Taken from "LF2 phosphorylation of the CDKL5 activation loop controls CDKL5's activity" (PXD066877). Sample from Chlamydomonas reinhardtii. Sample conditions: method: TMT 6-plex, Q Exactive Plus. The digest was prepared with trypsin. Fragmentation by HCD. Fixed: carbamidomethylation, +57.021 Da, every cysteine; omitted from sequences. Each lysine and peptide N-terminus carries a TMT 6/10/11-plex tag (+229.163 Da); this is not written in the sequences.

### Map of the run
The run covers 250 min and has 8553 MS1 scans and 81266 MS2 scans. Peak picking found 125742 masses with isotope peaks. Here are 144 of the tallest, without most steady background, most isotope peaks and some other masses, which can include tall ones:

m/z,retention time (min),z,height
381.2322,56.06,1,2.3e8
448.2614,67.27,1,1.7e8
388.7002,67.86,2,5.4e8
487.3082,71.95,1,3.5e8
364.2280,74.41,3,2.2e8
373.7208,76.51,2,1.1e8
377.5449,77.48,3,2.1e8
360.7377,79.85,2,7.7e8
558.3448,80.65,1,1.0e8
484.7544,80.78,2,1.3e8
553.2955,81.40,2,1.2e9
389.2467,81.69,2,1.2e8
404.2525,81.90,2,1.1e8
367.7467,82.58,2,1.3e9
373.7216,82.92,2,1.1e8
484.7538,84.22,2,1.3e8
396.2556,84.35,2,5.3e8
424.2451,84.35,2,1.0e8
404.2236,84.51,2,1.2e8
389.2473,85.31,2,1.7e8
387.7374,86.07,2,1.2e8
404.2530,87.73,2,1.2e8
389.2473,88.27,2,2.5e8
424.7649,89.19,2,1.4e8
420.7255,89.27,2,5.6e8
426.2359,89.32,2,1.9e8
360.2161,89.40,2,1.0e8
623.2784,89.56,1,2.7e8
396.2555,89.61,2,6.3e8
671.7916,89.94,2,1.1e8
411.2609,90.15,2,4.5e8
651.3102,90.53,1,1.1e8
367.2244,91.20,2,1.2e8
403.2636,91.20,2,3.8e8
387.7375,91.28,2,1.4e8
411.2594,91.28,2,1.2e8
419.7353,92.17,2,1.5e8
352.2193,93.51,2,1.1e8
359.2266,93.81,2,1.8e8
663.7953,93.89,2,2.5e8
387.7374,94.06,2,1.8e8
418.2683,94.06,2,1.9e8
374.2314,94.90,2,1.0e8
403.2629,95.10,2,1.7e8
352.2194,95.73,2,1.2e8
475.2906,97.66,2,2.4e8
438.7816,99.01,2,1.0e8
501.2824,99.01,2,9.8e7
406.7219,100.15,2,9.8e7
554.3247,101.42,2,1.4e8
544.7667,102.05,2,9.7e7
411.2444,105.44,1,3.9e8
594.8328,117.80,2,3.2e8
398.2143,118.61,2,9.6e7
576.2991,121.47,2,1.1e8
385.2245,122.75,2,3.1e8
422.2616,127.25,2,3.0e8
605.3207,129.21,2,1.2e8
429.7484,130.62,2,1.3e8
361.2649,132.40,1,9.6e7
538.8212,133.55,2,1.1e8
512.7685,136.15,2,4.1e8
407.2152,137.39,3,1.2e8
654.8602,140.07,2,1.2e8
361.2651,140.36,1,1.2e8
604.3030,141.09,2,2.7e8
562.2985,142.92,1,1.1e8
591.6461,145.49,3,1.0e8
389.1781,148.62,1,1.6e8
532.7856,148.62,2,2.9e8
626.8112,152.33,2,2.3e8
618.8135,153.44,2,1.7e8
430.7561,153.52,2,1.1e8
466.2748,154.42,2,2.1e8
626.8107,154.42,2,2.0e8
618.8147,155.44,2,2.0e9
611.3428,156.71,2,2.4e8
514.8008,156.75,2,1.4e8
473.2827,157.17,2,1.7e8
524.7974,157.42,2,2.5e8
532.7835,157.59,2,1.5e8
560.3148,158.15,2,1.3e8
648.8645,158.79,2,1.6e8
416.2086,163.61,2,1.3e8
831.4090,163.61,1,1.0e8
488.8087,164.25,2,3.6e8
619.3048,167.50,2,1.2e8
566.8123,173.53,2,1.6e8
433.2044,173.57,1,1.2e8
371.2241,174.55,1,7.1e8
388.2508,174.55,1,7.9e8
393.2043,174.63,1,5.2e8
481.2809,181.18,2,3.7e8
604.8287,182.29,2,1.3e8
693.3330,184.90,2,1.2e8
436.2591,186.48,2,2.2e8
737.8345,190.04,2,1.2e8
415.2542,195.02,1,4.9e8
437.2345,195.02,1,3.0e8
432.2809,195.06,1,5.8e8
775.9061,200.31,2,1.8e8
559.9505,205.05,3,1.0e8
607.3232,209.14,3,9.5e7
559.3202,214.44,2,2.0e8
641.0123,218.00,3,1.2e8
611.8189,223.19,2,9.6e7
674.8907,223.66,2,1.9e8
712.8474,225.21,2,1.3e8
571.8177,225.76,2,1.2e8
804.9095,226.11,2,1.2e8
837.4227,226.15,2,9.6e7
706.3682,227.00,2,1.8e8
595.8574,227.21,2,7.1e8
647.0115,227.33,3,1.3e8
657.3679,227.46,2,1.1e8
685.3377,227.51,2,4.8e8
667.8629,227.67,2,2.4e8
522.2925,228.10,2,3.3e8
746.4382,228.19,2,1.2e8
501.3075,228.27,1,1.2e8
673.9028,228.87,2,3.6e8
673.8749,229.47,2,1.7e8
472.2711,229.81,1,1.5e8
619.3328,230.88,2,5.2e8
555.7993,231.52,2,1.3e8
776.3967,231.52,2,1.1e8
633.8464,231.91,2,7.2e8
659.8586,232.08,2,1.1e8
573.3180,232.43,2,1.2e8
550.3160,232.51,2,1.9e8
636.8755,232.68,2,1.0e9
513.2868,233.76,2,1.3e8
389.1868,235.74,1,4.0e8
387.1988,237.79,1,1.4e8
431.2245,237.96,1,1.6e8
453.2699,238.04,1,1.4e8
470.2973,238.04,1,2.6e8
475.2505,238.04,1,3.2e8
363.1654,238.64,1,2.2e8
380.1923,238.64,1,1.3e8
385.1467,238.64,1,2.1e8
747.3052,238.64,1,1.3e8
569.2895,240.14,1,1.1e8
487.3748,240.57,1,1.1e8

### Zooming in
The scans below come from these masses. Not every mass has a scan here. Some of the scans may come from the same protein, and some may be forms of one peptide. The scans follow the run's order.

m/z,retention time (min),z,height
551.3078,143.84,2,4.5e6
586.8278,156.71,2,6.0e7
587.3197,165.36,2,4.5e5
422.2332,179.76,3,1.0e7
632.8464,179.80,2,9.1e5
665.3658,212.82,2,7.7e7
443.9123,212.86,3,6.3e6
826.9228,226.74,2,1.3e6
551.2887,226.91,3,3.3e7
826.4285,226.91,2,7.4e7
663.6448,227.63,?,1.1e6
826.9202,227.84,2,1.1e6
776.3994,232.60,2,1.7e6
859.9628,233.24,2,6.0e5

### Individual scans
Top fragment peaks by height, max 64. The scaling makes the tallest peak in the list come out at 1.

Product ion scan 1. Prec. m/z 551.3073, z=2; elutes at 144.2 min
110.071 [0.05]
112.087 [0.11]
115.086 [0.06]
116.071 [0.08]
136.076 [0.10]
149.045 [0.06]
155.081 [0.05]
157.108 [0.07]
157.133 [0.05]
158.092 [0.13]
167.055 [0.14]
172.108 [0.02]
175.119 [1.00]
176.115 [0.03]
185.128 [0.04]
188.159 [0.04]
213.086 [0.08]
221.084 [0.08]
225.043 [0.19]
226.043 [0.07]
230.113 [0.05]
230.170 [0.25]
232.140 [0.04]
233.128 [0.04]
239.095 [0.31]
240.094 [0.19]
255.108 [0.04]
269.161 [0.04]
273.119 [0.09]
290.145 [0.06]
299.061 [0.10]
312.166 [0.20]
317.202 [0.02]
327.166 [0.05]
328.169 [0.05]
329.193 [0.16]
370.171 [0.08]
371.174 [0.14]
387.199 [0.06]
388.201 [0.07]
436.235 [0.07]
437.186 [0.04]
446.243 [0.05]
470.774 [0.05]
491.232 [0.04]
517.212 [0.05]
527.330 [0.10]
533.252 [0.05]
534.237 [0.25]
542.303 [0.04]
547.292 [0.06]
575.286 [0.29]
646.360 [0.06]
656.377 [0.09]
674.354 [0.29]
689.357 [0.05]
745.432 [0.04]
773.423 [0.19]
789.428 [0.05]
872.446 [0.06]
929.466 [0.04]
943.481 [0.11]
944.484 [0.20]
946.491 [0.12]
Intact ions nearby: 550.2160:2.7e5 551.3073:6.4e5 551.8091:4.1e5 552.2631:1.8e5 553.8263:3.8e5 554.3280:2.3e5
Fragment ions:
175.119,y(1) +R
232.140,y(2) +G
329.193,y(3) +P
527.330,y(5) +VV
656.377,y(6) +E
317.202,b(1) +S
446.243,b(2) +E
575.286,b(3) +E
674.354,b(4) +V
773.423,b(5) +V
157.108,y(1)-18
158.092,y(1)-17
312.166,y(3)-17
547.292,a(3)
646.360,a(4)
745.432,a(5)
542.303,precursor-18(2+)
112.087,immonium R-17
230.170,cleaved tag
Likeliest peptide: SEEVVPGR (prob. 0.99)

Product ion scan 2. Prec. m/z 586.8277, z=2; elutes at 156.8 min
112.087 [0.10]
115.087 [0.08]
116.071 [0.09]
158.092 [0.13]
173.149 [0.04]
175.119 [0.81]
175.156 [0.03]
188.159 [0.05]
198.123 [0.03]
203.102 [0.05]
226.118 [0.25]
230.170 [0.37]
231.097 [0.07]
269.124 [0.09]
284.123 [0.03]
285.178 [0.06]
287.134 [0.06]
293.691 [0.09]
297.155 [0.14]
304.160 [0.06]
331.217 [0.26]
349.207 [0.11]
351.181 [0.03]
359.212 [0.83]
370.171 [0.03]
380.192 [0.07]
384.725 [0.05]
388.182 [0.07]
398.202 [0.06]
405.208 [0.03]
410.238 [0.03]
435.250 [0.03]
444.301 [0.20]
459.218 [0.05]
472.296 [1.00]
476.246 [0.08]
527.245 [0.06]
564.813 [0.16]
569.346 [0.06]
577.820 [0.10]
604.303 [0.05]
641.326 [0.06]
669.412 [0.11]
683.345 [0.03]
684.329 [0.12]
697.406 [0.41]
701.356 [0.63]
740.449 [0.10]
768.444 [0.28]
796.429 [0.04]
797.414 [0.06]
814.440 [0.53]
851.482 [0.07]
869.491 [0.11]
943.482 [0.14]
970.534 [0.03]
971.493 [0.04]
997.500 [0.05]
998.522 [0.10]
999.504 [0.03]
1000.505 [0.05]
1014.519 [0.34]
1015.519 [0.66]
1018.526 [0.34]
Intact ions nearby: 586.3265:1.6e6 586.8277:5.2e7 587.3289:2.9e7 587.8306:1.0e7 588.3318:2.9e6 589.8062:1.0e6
Fragment ions:
175.119,y(1) +R
304.160,y(2) +E
405.208,y(3) +T
476.246,y(4) +A
604.303,y(5) +Q
701.356,y(6) +P
351.181,y(6)(2+)
814.440,y(7) +L
359.212,b(1) +E
472.296,b(2) +L
569.346,b(3) +P
697.406,b(4) +Q
768.444,b(5) +A
869.491,b(6) +T
158.092,y(1)-17
287.134,y(2)-17
388.182,y(3)-17
459.218,y(4)-17
683.345,y(6)-18
684.329,y(6)-17
796.429,y(7)-18
797.414,y(7)-17
851.482,b(6)-18
331.217,a(1)
444.301,a(2)
669.412,a(4)
740.449,a(5)
577.820,precursor-18(2+)
198.123,int PQ-28
203.102,int TE-28
226.118,int PQ
231.097,int TE
297.155,int PQA
398.202,int PQAT
410.238,int LPQA
527.245,int PQATE
112.087,immonium R-17
230.170,cleaved tag
Likeliest peptide: ELPQATER (prob. 0.99)

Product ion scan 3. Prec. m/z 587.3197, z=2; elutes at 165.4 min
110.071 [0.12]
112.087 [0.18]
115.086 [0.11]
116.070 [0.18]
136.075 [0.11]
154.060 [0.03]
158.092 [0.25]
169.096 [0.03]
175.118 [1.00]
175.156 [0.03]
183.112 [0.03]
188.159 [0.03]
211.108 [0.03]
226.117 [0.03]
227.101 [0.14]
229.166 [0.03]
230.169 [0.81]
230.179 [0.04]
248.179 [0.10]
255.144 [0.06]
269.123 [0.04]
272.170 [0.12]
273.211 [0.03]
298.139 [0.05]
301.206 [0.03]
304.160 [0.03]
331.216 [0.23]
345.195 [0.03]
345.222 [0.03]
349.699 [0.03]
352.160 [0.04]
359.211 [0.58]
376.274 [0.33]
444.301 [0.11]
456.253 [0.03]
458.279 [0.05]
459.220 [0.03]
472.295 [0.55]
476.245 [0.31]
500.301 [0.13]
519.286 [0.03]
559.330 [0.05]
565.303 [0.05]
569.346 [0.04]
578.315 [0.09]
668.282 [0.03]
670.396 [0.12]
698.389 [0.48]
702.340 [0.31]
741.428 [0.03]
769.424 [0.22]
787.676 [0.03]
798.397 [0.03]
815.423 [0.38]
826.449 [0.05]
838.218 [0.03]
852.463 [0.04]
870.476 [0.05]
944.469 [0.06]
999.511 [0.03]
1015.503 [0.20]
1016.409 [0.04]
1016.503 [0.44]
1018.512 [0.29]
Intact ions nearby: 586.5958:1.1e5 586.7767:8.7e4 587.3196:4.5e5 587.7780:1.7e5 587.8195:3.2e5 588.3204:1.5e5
Against scan 2, the neutral mass is about 0.98 Da heavier. The peaks in common include that scan's b(1), b(2), b(3), y(1), y(2) and y(4). Shifted by that mass: scan 2's b(4) to 698.389, b(5) to 769.424, b(6) to 870.476, y(6) to 702.340, y(7) to 815.423.
Fragment ions:
175.118,y(1) +R
304.160,y(2) +E
476.245,y(4) +AT
702.340,y(6) +PQ(+0.98)
815.423,y(7) +L
359.211,b(1) +E
472.295,b(2) +L
569.346,b(3) +P
698.389,b(4) +Q(+0.98)
769.424,b(5) +A
870.476,b(6) +T
999.511,b(7) +E
158.092,y(1)-17
459.220,y(4)-17
798.397,y(7)-17
852.463,b(6)-18
331.216,a(1)
444.301,a(2)
670.396,a(4)
741.428,a(5)
578.315,precursor-18(2+)
227.101,int PQ(+0.98)
298.139,int PQ(+0.98)A
112.087,immonium R-17
230.169,cleaved tag
Likeliest peptide: ELPQ(+0.98)ATER (prob. 0.99)

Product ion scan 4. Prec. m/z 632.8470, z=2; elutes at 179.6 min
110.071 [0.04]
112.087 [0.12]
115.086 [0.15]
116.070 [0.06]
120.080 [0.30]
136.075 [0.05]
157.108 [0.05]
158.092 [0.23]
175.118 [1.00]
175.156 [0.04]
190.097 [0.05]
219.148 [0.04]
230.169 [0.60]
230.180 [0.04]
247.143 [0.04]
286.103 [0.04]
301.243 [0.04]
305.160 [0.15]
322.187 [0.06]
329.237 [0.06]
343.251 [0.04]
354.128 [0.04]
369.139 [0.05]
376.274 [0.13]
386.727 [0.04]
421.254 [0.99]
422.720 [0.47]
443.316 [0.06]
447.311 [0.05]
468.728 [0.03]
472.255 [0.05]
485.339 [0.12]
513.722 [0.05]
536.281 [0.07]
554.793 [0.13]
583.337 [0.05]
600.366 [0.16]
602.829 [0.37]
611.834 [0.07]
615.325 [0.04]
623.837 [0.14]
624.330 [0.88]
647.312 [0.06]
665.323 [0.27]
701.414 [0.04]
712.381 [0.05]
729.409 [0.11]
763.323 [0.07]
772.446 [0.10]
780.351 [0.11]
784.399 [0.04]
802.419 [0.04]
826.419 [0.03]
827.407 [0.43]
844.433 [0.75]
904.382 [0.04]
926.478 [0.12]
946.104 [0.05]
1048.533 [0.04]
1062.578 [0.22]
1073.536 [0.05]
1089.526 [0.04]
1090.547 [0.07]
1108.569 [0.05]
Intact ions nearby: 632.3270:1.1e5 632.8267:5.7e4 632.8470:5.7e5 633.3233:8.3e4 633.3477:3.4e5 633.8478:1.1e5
Fragment ions:
175.118,y(1) +R
322.187,y(2) +F
421.254,y(3) +V
536.281,y(4) +D
665.323,y(5) +E
780.351,y(6) +D
468.728,y(7)(2+) +R
329.237,b(1) +V
485.339,b(2) +R
600.366,b(3) +D
729.409,b(4) +E
844.433,b(5) +D
422.720,b(5)(2+)
472.255,b(6)(2+) +V
157.108,y(1)-18
158.092,y(1)-17
305.160,y(2)-17
647.312,y(5)-18
763.323,y(6)-17
583.337,b(3)-17
712.381,b(4)-17
826.419,b(5)-18
827.407,b(5)-17
926.478,b(6)-17
1073.536,b(7)-17
301.243,a(1)
701.414,a(4)
623.837,precursor-18(2+)
624.330,precursor-17(2+)
219.148,int VF-28
247.143,int VF
112.087,immonium R-17
120.080,immonium F
230.169,cleaved tag
Likeliest peptide: VRDEDVFR (prob. 0.99)

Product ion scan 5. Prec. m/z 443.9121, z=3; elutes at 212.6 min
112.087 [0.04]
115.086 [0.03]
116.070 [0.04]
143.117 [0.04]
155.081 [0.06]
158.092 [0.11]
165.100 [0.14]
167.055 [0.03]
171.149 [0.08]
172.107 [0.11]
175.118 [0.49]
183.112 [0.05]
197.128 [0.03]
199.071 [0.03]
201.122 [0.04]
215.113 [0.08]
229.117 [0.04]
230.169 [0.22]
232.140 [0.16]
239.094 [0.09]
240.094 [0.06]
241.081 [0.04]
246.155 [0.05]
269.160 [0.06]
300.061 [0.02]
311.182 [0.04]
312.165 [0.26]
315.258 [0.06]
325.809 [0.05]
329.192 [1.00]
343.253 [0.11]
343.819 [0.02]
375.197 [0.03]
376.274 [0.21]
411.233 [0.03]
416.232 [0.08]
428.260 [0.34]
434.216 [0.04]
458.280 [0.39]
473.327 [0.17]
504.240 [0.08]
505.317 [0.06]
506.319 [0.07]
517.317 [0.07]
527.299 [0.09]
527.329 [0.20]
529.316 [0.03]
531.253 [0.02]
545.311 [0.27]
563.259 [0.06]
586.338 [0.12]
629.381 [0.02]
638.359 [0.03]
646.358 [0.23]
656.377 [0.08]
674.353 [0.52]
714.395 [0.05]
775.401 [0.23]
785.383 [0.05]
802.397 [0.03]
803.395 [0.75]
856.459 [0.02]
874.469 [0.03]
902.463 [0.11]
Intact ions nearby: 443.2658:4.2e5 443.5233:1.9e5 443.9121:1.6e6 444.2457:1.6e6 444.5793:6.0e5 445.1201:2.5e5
Against scan 1, this peptide measures about 228.11 Da heavier. The peaks in common include that scan's y(1), y(2), y(3) and y(5). Shifted by that mass: scan 1's b(1) to 545.311 (b(3) here), b(2) to 674.353 (b(4) here), b(3) to 803.395 (b(5) here), b(4) to 902.463 (b(6) here).
Fragment ions:
175.118,y(1) +R
232.140,y(2) +G
329.192,y(3) +P
165.100,y(3)(2+)
428.260,y(4) +V
527.329,y(5) +V
343.253,b(1) +L
458.280,b(2) +D
545.311,b(3) +S
674.353,b(4) +E
803.395,b(5) +E
902.463,b(6) +V
158.092,y(1)-17
215.113,y(2)-17
311.182,y(3)-18
312.165,y(3)-17
411.233,y(4)-17
638.359,y(6)-18
527.299,b(3)-18
785.383,b(5)-18
315.258,a(1)
517.317,a(3)
646.358,a(4)
775.401,a(5)
874.469,a(6)
155.081,int PG
197.128,int VP
201.122,int EV-28
229.117,int EV
112.087,immonium R-17
230.169,cleaved tag
Likeliest peptide: LDSEEVVPGR (prob. 0.99)

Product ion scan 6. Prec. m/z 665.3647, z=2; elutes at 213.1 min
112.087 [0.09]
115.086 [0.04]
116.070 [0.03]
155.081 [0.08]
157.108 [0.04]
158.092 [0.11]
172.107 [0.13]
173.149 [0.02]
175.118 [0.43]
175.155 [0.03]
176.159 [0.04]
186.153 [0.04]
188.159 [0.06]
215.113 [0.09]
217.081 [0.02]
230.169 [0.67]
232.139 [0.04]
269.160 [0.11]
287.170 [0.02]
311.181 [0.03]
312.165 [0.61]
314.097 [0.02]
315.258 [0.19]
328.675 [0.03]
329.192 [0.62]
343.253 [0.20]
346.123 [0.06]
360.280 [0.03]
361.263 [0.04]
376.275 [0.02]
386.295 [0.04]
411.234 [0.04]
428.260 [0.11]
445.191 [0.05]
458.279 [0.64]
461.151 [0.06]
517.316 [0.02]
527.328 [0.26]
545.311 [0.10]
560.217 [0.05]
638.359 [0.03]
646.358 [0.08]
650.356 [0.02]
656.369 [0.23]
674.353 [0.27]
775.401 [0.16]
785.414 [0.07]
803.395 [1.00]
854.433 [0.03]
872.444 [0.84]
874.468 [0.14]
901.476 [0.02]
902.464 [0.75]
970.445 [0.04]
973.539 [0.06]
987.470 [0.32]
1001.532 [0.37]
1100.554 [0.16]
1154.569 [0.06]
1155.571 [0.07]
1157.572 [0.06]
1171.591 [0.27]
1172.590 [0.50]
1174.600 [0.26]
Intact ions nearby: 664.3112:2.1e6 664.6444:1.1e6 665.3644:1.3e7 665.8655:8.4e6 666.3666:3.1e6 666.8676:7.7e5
Same neutral mass as scan 5, at another charge. Recurring here: that scan's b(4), b(5), b(6), y(1), y(2), y(3), y(4) and y(5).
Fragment ions:
175.118,y(1) +R
232.139,y(2) +G
329.192,y(3) +P
428.260,y(4) +V
527.328,y(5) +V
656.369,y(6) +E
785.414,y(7) +E
872.444,y(8) +S
987.470,y(9) +D
343.253,b(1) +L
458.279,b(2) +D
545.311,b(3) +S
674.353,b(4) +E
803.395,b(5) +E
902.464,b(6) +V
1001.532,b(7) +V
157.108,y(1)-18
158.092,y(1)-17
215.113,y(2)-17
311.181,y(3)-18
312.165,y(3)-17
411.234,y(4)-17
638.359,y(6)-18
854.433,y(8)-18
970.445,y(9)-17
315.258,a(1)
517.316,a(3)
646.358,a(4)
775.401,a(5)
874.468,a(6)
973.539,a(7)
155.081,int PG
217.081,int SE
346.123,int SEE
445.191,int SEEV
461.151,int DSEE
112.087,immonium R-17
230.169,cleaved tag
Likeliest peptide: LDSEEVVPGR (prob. 0.99)

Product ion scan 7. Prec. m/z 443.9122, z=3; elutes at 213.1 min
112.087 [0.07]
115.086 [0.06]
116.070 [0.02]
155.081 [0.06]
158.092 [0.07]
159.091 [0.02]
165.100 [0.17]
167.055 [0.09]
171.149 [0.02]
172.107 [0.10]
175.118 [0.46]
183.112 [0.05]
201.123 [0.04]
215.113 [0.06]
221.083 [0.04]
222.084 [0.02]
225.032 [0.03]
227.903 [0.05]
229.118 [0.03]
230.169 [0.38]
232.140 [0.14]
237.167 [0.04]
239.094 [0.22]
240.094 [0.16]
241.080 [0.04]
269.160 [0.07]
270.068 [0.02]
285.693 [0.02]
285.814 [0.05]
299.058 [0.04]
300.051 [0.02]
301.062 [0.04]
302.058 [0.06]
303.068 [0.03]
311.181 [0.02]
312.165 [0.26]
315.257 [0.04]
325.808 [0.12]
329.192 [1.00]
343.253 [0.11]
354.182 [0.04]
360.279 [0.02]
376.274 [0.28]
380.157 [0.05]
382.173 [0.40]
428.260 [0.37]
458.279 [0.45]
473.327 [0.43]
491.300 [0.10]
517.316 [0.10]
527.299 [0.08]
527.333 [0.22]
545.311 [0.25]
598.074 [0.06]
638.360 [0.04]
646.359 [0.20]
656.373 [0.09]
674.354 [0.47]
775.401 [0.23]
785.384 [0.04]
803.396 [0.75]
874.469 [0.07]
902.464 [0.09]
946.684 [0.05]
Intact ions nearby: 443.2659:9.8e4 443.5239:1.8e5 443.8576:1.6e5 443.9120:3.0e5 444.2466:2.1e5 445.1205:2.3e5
Same neutral mass as scan 6, at another charge and at about the same time. Recurring here: scan 6's b(5), b(6), y(1), y(2), y(3), y(4), y(5) and y(6).
Fragment ions:
175.118,y(1) +R
232.140,y(2) +G
329.192,y(3) +P
165.100,y(3)(2+)
428.260,y(4) +V
527.333,y(5) +V
656.373,y(6) +E
343.253,b(1) +L
458.279,b(2) +D
545.311,b(3) +S
674.354,b(4) +E
803.396,b(5) +E
902.464,b(6) +V
158.092,y(1)-17
215.113,y(2)-17
311.181,y(3)-18
312.165,y(3)-17
638.360,y(6)-18
527.299,b(3)-18
785.384,b(5)-18
315.257,a(1)
517.316,a(3)
646.359,a(4)
775.401,a(5)
874.469,a(6)
155.081,int PG
201.123,int EV-28
229.118,int EV
112.087,immonium R-17
230.169,cleaved tag
Likeliest peptide: LDSEEVVPGR (prob. 0.99)

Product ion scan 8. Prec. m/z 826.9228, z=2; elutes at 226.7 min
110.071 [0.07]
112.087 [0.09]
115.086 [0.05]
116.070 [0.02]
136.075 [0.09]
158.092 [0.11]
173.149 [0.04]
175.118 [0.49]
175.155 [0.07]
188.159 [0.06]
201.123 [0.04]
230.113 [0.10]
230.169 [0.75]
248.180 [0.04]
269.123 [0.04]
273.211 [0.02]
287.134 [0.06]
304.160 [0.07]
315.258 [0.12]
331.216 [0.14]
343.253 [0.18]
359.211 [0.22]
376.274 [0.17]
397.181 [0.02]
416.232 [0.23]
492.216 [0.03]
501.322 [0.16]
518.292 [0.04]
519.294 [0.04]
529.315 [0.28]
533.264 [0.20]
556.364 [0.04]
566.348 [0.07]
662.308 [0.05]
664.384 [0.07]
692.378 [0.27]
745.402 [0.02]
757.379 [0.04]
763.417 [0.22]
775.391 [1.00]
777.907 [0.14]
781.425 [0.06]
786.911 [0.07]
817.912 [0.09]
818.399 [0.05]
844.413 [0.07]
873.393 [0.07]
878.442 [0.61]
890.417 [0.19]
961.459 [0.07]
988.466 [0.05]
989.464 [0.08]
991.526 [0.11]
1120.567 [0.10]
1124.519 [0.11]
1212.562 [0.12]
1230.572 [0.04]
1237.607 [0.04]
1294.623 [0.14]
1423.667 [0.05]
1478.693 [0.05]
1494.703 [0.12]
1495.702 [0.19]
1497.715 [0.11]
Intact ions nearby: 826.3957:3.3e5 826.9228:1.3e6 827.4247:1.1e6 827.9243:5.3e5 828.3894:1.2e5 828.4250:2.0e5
Fragment ions:
175.118,y(1) +R
304.160,y(2) +E
533.264,y(4) +TQ
662.308,y(5) +E
775.391,y(6) +L
890.417,y(7) +N(+0.98)
961.459,y(8) +A
1124.519,y(9) +Y
1237.607,y(10) +L
1294.623,y(11) +G
359.211,b(1) +E
416.232,b(2) +G
529.315,b(3) +L
692.378,b(4) +Y
763.417,b(5) +A
878.442,b(6) +N(+0.98)
991.526,b(7) +L
1120.567,b(8) +E
158.092,y(1)-17
287.134,y(2)-17
757.379,y(6)-18
873.393,y(7)-17
745.402,b(5)-18
331.216,a(1)
501.322,a(3)
664.384,a(4)
817.912,precursor-18(2+)
818.399,precursor-17(2+)
230.113,int TQ
112.087,immonium R-17
136.075,immonium Y
230.169,cleaved tag
Likeliest peptide: EGLYAN(+0.98)LETQER (prob. 0.99)

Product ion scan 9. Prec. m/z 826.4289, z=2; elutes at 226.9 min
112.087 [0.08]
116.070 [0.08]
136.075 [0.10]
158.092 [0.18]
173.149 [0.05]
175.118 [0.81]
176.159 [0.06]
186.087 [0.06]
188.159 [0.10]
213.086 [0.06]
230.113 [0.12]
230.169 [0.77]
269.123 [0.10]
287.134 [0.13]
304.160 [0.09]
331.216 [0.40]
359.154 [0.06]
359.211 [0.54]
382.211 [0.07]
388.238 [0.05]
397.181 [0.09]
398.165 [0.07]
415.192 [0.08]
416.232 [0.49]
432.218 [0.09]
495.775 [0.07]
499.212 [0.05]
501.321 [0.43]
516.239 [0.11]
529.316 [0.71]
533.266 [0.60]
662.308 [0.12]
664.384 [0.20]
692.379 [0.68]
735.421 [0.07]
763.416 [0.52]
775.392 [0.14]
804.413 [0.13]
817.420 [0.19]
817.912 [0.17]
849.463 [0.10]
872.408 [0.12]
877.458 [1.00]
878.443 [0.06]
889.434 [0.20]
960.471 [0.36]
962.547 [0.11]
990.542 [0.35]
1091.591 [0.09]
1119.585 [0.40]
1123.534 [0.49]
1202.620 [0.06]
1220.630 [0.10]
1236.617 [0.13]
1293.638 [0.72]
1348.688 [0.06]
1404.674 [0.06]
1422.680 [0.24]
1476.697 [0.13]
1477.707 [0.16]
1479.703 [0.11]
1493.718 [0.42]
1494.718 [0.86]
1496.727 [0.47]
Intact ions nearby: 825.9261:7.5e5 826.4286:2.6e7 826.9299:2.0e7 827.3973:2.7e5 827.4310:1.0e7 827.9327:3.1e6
Against scan 8, the neutral mass is about 0.99 Da lighter. Recurring here: that scan's b(3), b(4), b(5), y(1), y(2), y(4), y(5) and y(6). Shifted by that mass: that scan's b(6) to 877.458, b(7) to 990.542, b(8) to 1119.585, y(7) to 889.434, y(8) to 960.471.
Fragment ions:
175.118,y(1) +R
304.160,y(2) +E
432.218,y(3) +Q
533.266,y(4) +T
662.308,y(5) +E
775.392,y(6) +L
889.434,y(7) +N
960.471,y(8) +A
1123.534,y(9) +Y
1236.617,y(10) +L
1293.638,y(11) +G
359.211,b(1) +E
416.232,b(2) +G
529.316,b(3) +L
692.379,b(4) +Y
763.416,b(5) +A
877.458,b(6) +N
990.542,b(7) +L
1119.585,b(8) +E
1220.630,b(9) +T
1348.688,b(10) +Q
158.092,y(1)-17
287.134,y(2)-17
415.192,y(3)-17
516.239,y(4)-17
872.408,y(7)-17
1202.620,b(9)-18
331.216,a(1)
388.238,a(2)
501.321,a(3)
664.384,a(4)
735.421,a(5)
849.463,a(6)
962.547,a(7)
1091.591,a(8)
817.420,precursor-18(2+)
817.912,precursor-17(2+)
186.087,int AN
230.113,int TQ
359.154,int ETQ
112.087,immonium R-17
136.075,immonium Y
230.169,cleaved tag
Likeliest peptide: EGLYANLETQER (prob. 0.99)

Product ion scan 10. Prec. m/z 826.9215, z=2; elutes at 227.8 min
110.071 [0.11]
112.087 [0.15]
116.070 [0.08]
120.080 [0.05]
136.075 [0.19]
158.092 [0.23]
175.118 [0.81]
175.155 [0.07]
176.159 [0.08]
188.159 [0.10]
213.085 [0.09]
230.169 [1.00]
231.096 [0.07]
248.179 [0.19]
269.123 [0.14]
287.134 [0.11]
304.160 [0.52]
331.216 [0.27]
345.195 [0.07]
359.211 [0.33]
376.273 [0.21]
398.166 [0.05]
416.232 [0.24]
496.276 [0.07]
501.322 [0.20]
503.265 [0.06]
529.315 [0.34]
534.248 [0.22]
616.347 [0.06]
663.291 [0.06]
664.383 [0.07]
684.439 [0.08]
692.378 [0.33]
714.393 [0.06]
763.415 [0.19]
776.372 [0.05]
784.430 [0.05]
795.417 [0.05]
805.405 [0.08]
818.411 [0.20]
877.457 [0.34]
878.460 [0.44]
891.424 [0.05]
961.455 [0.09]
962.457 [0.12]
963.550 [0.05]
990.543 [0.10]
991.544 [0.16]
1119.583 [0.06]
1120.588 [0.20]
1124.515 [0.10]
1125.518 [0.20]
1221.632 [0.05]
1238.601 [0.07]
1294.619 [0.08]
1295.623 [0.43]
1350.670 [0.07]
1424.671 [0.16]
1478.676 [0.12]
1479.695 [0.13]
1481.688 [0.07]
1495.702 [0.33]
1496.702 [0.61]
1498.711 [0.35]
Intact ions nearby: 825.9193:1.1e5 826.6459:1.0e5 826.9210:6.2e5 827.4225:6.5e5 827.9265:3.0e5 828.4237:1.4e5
The same precursor as scan 8. A modification may sit on another residue here, which would move the fragments between the two sites. Shared peaks include scan 8's b(3), b(4), b(5), y(1), y(2), y(8), y(9) and y(11).
Fragment ions:
175.118,y(1) +R
304.160,y(2) +E
534.248,y(4) +TQ(+0.98)
663.291,y(5) +E
776.372,y(6) +L
961.455,y(8) +AN
1124.515,y(9) +Y
1294.619,y(11) +GL
359.211,b(1) +E
416.232,b(2) +G
529.315,b(3) +L
692.378,b(4) +Y
763.415,b(5) +A
877.457,b(6) +N
990.543,b(7) +L
1119.583,b(8) +E
158.092,y(1)-17
287.134,y(2)-17
331.216,a(1)
501.322,a(3)
664.383,a(4)
213.085,int ET-18
231.096,int ET
112.087,immonium R-17
136.075,immonium Y
230.169,cleaved tag
Likeliest peptide: EGLYANLETQ(+0.98)ER (prob. 0.98)

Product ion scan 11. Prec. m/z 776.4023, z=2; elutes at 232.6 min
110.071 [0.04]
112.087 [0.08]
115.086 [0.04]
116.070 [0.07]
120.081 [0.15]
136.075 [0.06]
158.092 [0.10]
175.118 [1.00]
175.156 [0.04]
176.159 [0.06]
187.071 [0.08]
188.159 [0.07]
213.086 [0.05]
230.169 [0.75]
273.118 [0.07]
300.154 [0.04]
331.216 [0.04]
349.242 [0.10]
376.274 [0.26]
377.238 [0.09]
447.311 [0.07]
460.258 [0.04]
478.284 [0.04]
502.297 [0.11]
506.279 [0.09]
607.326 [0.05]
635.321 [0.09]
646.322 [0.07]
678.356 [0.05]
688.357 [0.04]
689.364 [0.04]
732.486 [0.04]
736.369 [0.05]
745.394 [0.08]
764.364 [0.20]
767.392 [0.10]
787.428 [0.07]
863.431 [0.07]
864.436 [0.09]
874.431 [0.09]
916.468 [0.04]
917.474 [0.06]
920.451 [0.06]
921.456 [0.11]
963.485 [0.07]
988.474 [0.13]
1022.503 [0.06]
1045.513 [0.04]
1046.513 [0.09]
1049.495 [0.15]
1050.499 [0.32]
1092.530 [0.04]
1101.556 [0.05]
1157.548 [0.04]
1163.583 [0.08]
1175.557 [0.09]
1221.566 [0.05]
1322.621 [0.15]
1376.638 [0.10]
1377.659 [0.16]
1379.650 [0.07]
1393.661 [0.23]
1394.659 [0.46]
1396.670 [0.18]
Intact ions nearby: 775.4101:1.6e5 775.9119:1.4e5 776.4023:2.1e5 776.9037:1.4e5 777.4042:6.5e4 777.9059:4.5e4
Fragment ions:
175.118,y(1) +R
502.297,y(4) +IVD
688.357,y(6) +GE
787.428,y(7) +V
916.468,y(8) +E
1045.513,y(9) +E
377.238,b(1) +F
506.279,b(2) +E
635.321,b(3) +E
764.364,b(4) +E
863.431,b(5) +V
920.451,b(6) +G
1049.495,b(7) +E
158.092,y(1)-17
273.118,y(2)-17
349.242,a(1)
478.284,a(2)
607.326,a(3)
736.369,a(4)
300.154,int GEI
112.087,immonium R-17
120.081,immonium F
230.169,cleaved tag
689.364,y(6) iso1
864.436,b(5) iso1
917.474,y(8) iso1
921.456,b(6) iso1
1046.513,y(9) iso1
1050.499,b(7) iso1
Likeliest peptide: FEEEVGEIVDR isolated at M+1 (prob. 0.99)

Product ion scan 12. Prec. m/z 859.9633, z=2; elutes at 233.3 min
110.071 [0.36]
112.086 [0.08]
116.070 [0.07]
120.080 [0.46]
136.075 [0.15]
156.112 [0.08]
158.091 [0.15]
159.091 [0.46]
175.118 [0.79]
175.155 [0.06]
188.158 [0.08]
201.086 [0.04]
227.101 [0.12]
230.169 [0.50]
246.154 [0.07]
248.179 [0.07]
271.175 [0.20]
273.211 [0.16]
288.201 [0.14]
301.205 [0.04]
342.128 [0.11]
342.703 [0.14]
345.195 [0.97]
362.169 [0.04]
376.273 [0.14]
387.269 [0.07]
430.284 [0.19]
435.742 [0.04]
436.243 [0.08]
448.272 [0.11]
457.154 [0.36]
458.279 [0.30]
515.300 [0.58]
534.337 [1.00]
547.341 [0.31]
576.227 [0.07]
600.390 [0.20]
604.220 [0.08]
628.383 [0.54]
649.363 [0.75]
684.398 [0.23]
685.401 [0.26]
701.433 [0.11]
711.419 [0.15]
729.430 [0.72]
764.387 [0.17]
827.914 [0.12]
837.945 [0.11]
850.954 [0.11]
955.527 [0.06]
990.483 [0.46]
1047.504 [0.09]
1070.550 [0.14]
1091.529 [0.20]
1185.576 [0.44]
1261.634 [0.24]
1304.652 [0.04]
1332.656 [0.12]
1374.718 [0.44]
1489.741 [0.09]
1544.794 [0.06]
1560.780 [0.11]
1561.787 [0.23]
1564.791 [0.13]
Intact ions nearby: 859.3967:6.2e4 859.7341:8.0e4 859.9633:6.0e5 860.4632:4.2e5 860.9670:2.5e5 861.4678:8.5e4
Fragment ions:
175.118,y(1) +R
288.201,y(2) +L
387.269,y(3) +V
534.337,y(4) +F
649.363,y(5) +D
764.387,y(6) +D
990.483,y(8) +PE
1091.529,y(9) +T
1261.634,y(11) +GL
1374.718,y(12) +L
345.195,b(1) +D
458.279,b(2) +L
515.300,b(3) +G
628.383,b(4) +L
729.430,b(5) +T
955.527,b(7) +PE
1070.550,b(8) +D
1185.576,b(9) +D
1332.656,b(10) +F
1544.794,b(12) +VL
158.091,y(1)-17
271.175,y(2)-17
711.419,b(5)-18
430.284,a(2)
600.390,a(4)
701.433,a(5)
1304.652,a(10)
850.954,precursor-18(2+)
227.101,int PE
342.128,int PED
362.169,int DFV
457.154,int PEDD
604.220,int PEDDF
112.086,immonium R-17
120.080,immonium F
230.169,cleaved tag
Likeliest peptide: DLGLTPEDDFVLR (prob. 0.99)

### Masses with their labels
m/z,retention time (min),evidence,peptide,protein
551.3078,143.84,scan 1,SEEVVPGR,ODA11
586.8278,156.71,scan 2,ELPQATER,ODA11
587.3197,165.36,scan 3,ELPQ(+0.98)ATER,ODA11
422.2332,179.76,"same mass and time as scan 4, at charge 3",VRDEDVFR,ODA11
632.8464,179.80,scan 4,VRDEDVFR,ODA11
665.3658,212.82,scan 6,LDSEEVVPGR,ODA11
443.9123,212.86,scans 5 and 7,LDSEEVVPGR,ODA11
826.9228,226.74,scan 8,EGLYAN(+0.98)LETQER,ODA11
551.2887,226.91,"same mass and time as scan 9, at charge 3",EGLYANLETQER,ODA11
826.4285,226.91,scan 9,EGLYANLETQER,ODA11
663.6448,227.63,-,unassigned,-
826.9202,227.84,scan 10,EGLYANLETQ(+0.98)ER,ODA11
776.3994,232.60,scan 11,FEEEVGEIVDR isolated at M+1,ODA11
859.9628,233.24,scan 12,DLGLTPEDDFVLR,ODA11

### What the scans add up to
- Scans 1, 2, 3, 4, 5, 6, 7, 8, 9, 10, 11 and 12: 7 peptides of Dynein alpha chain, flagellar outer arm (ODA11, Q39610). These scans cover residues 1198-1205, 1265-1275, 1384-1391, 1419-1430, 1490-1499 and 1989-2001 of its 4499 residues.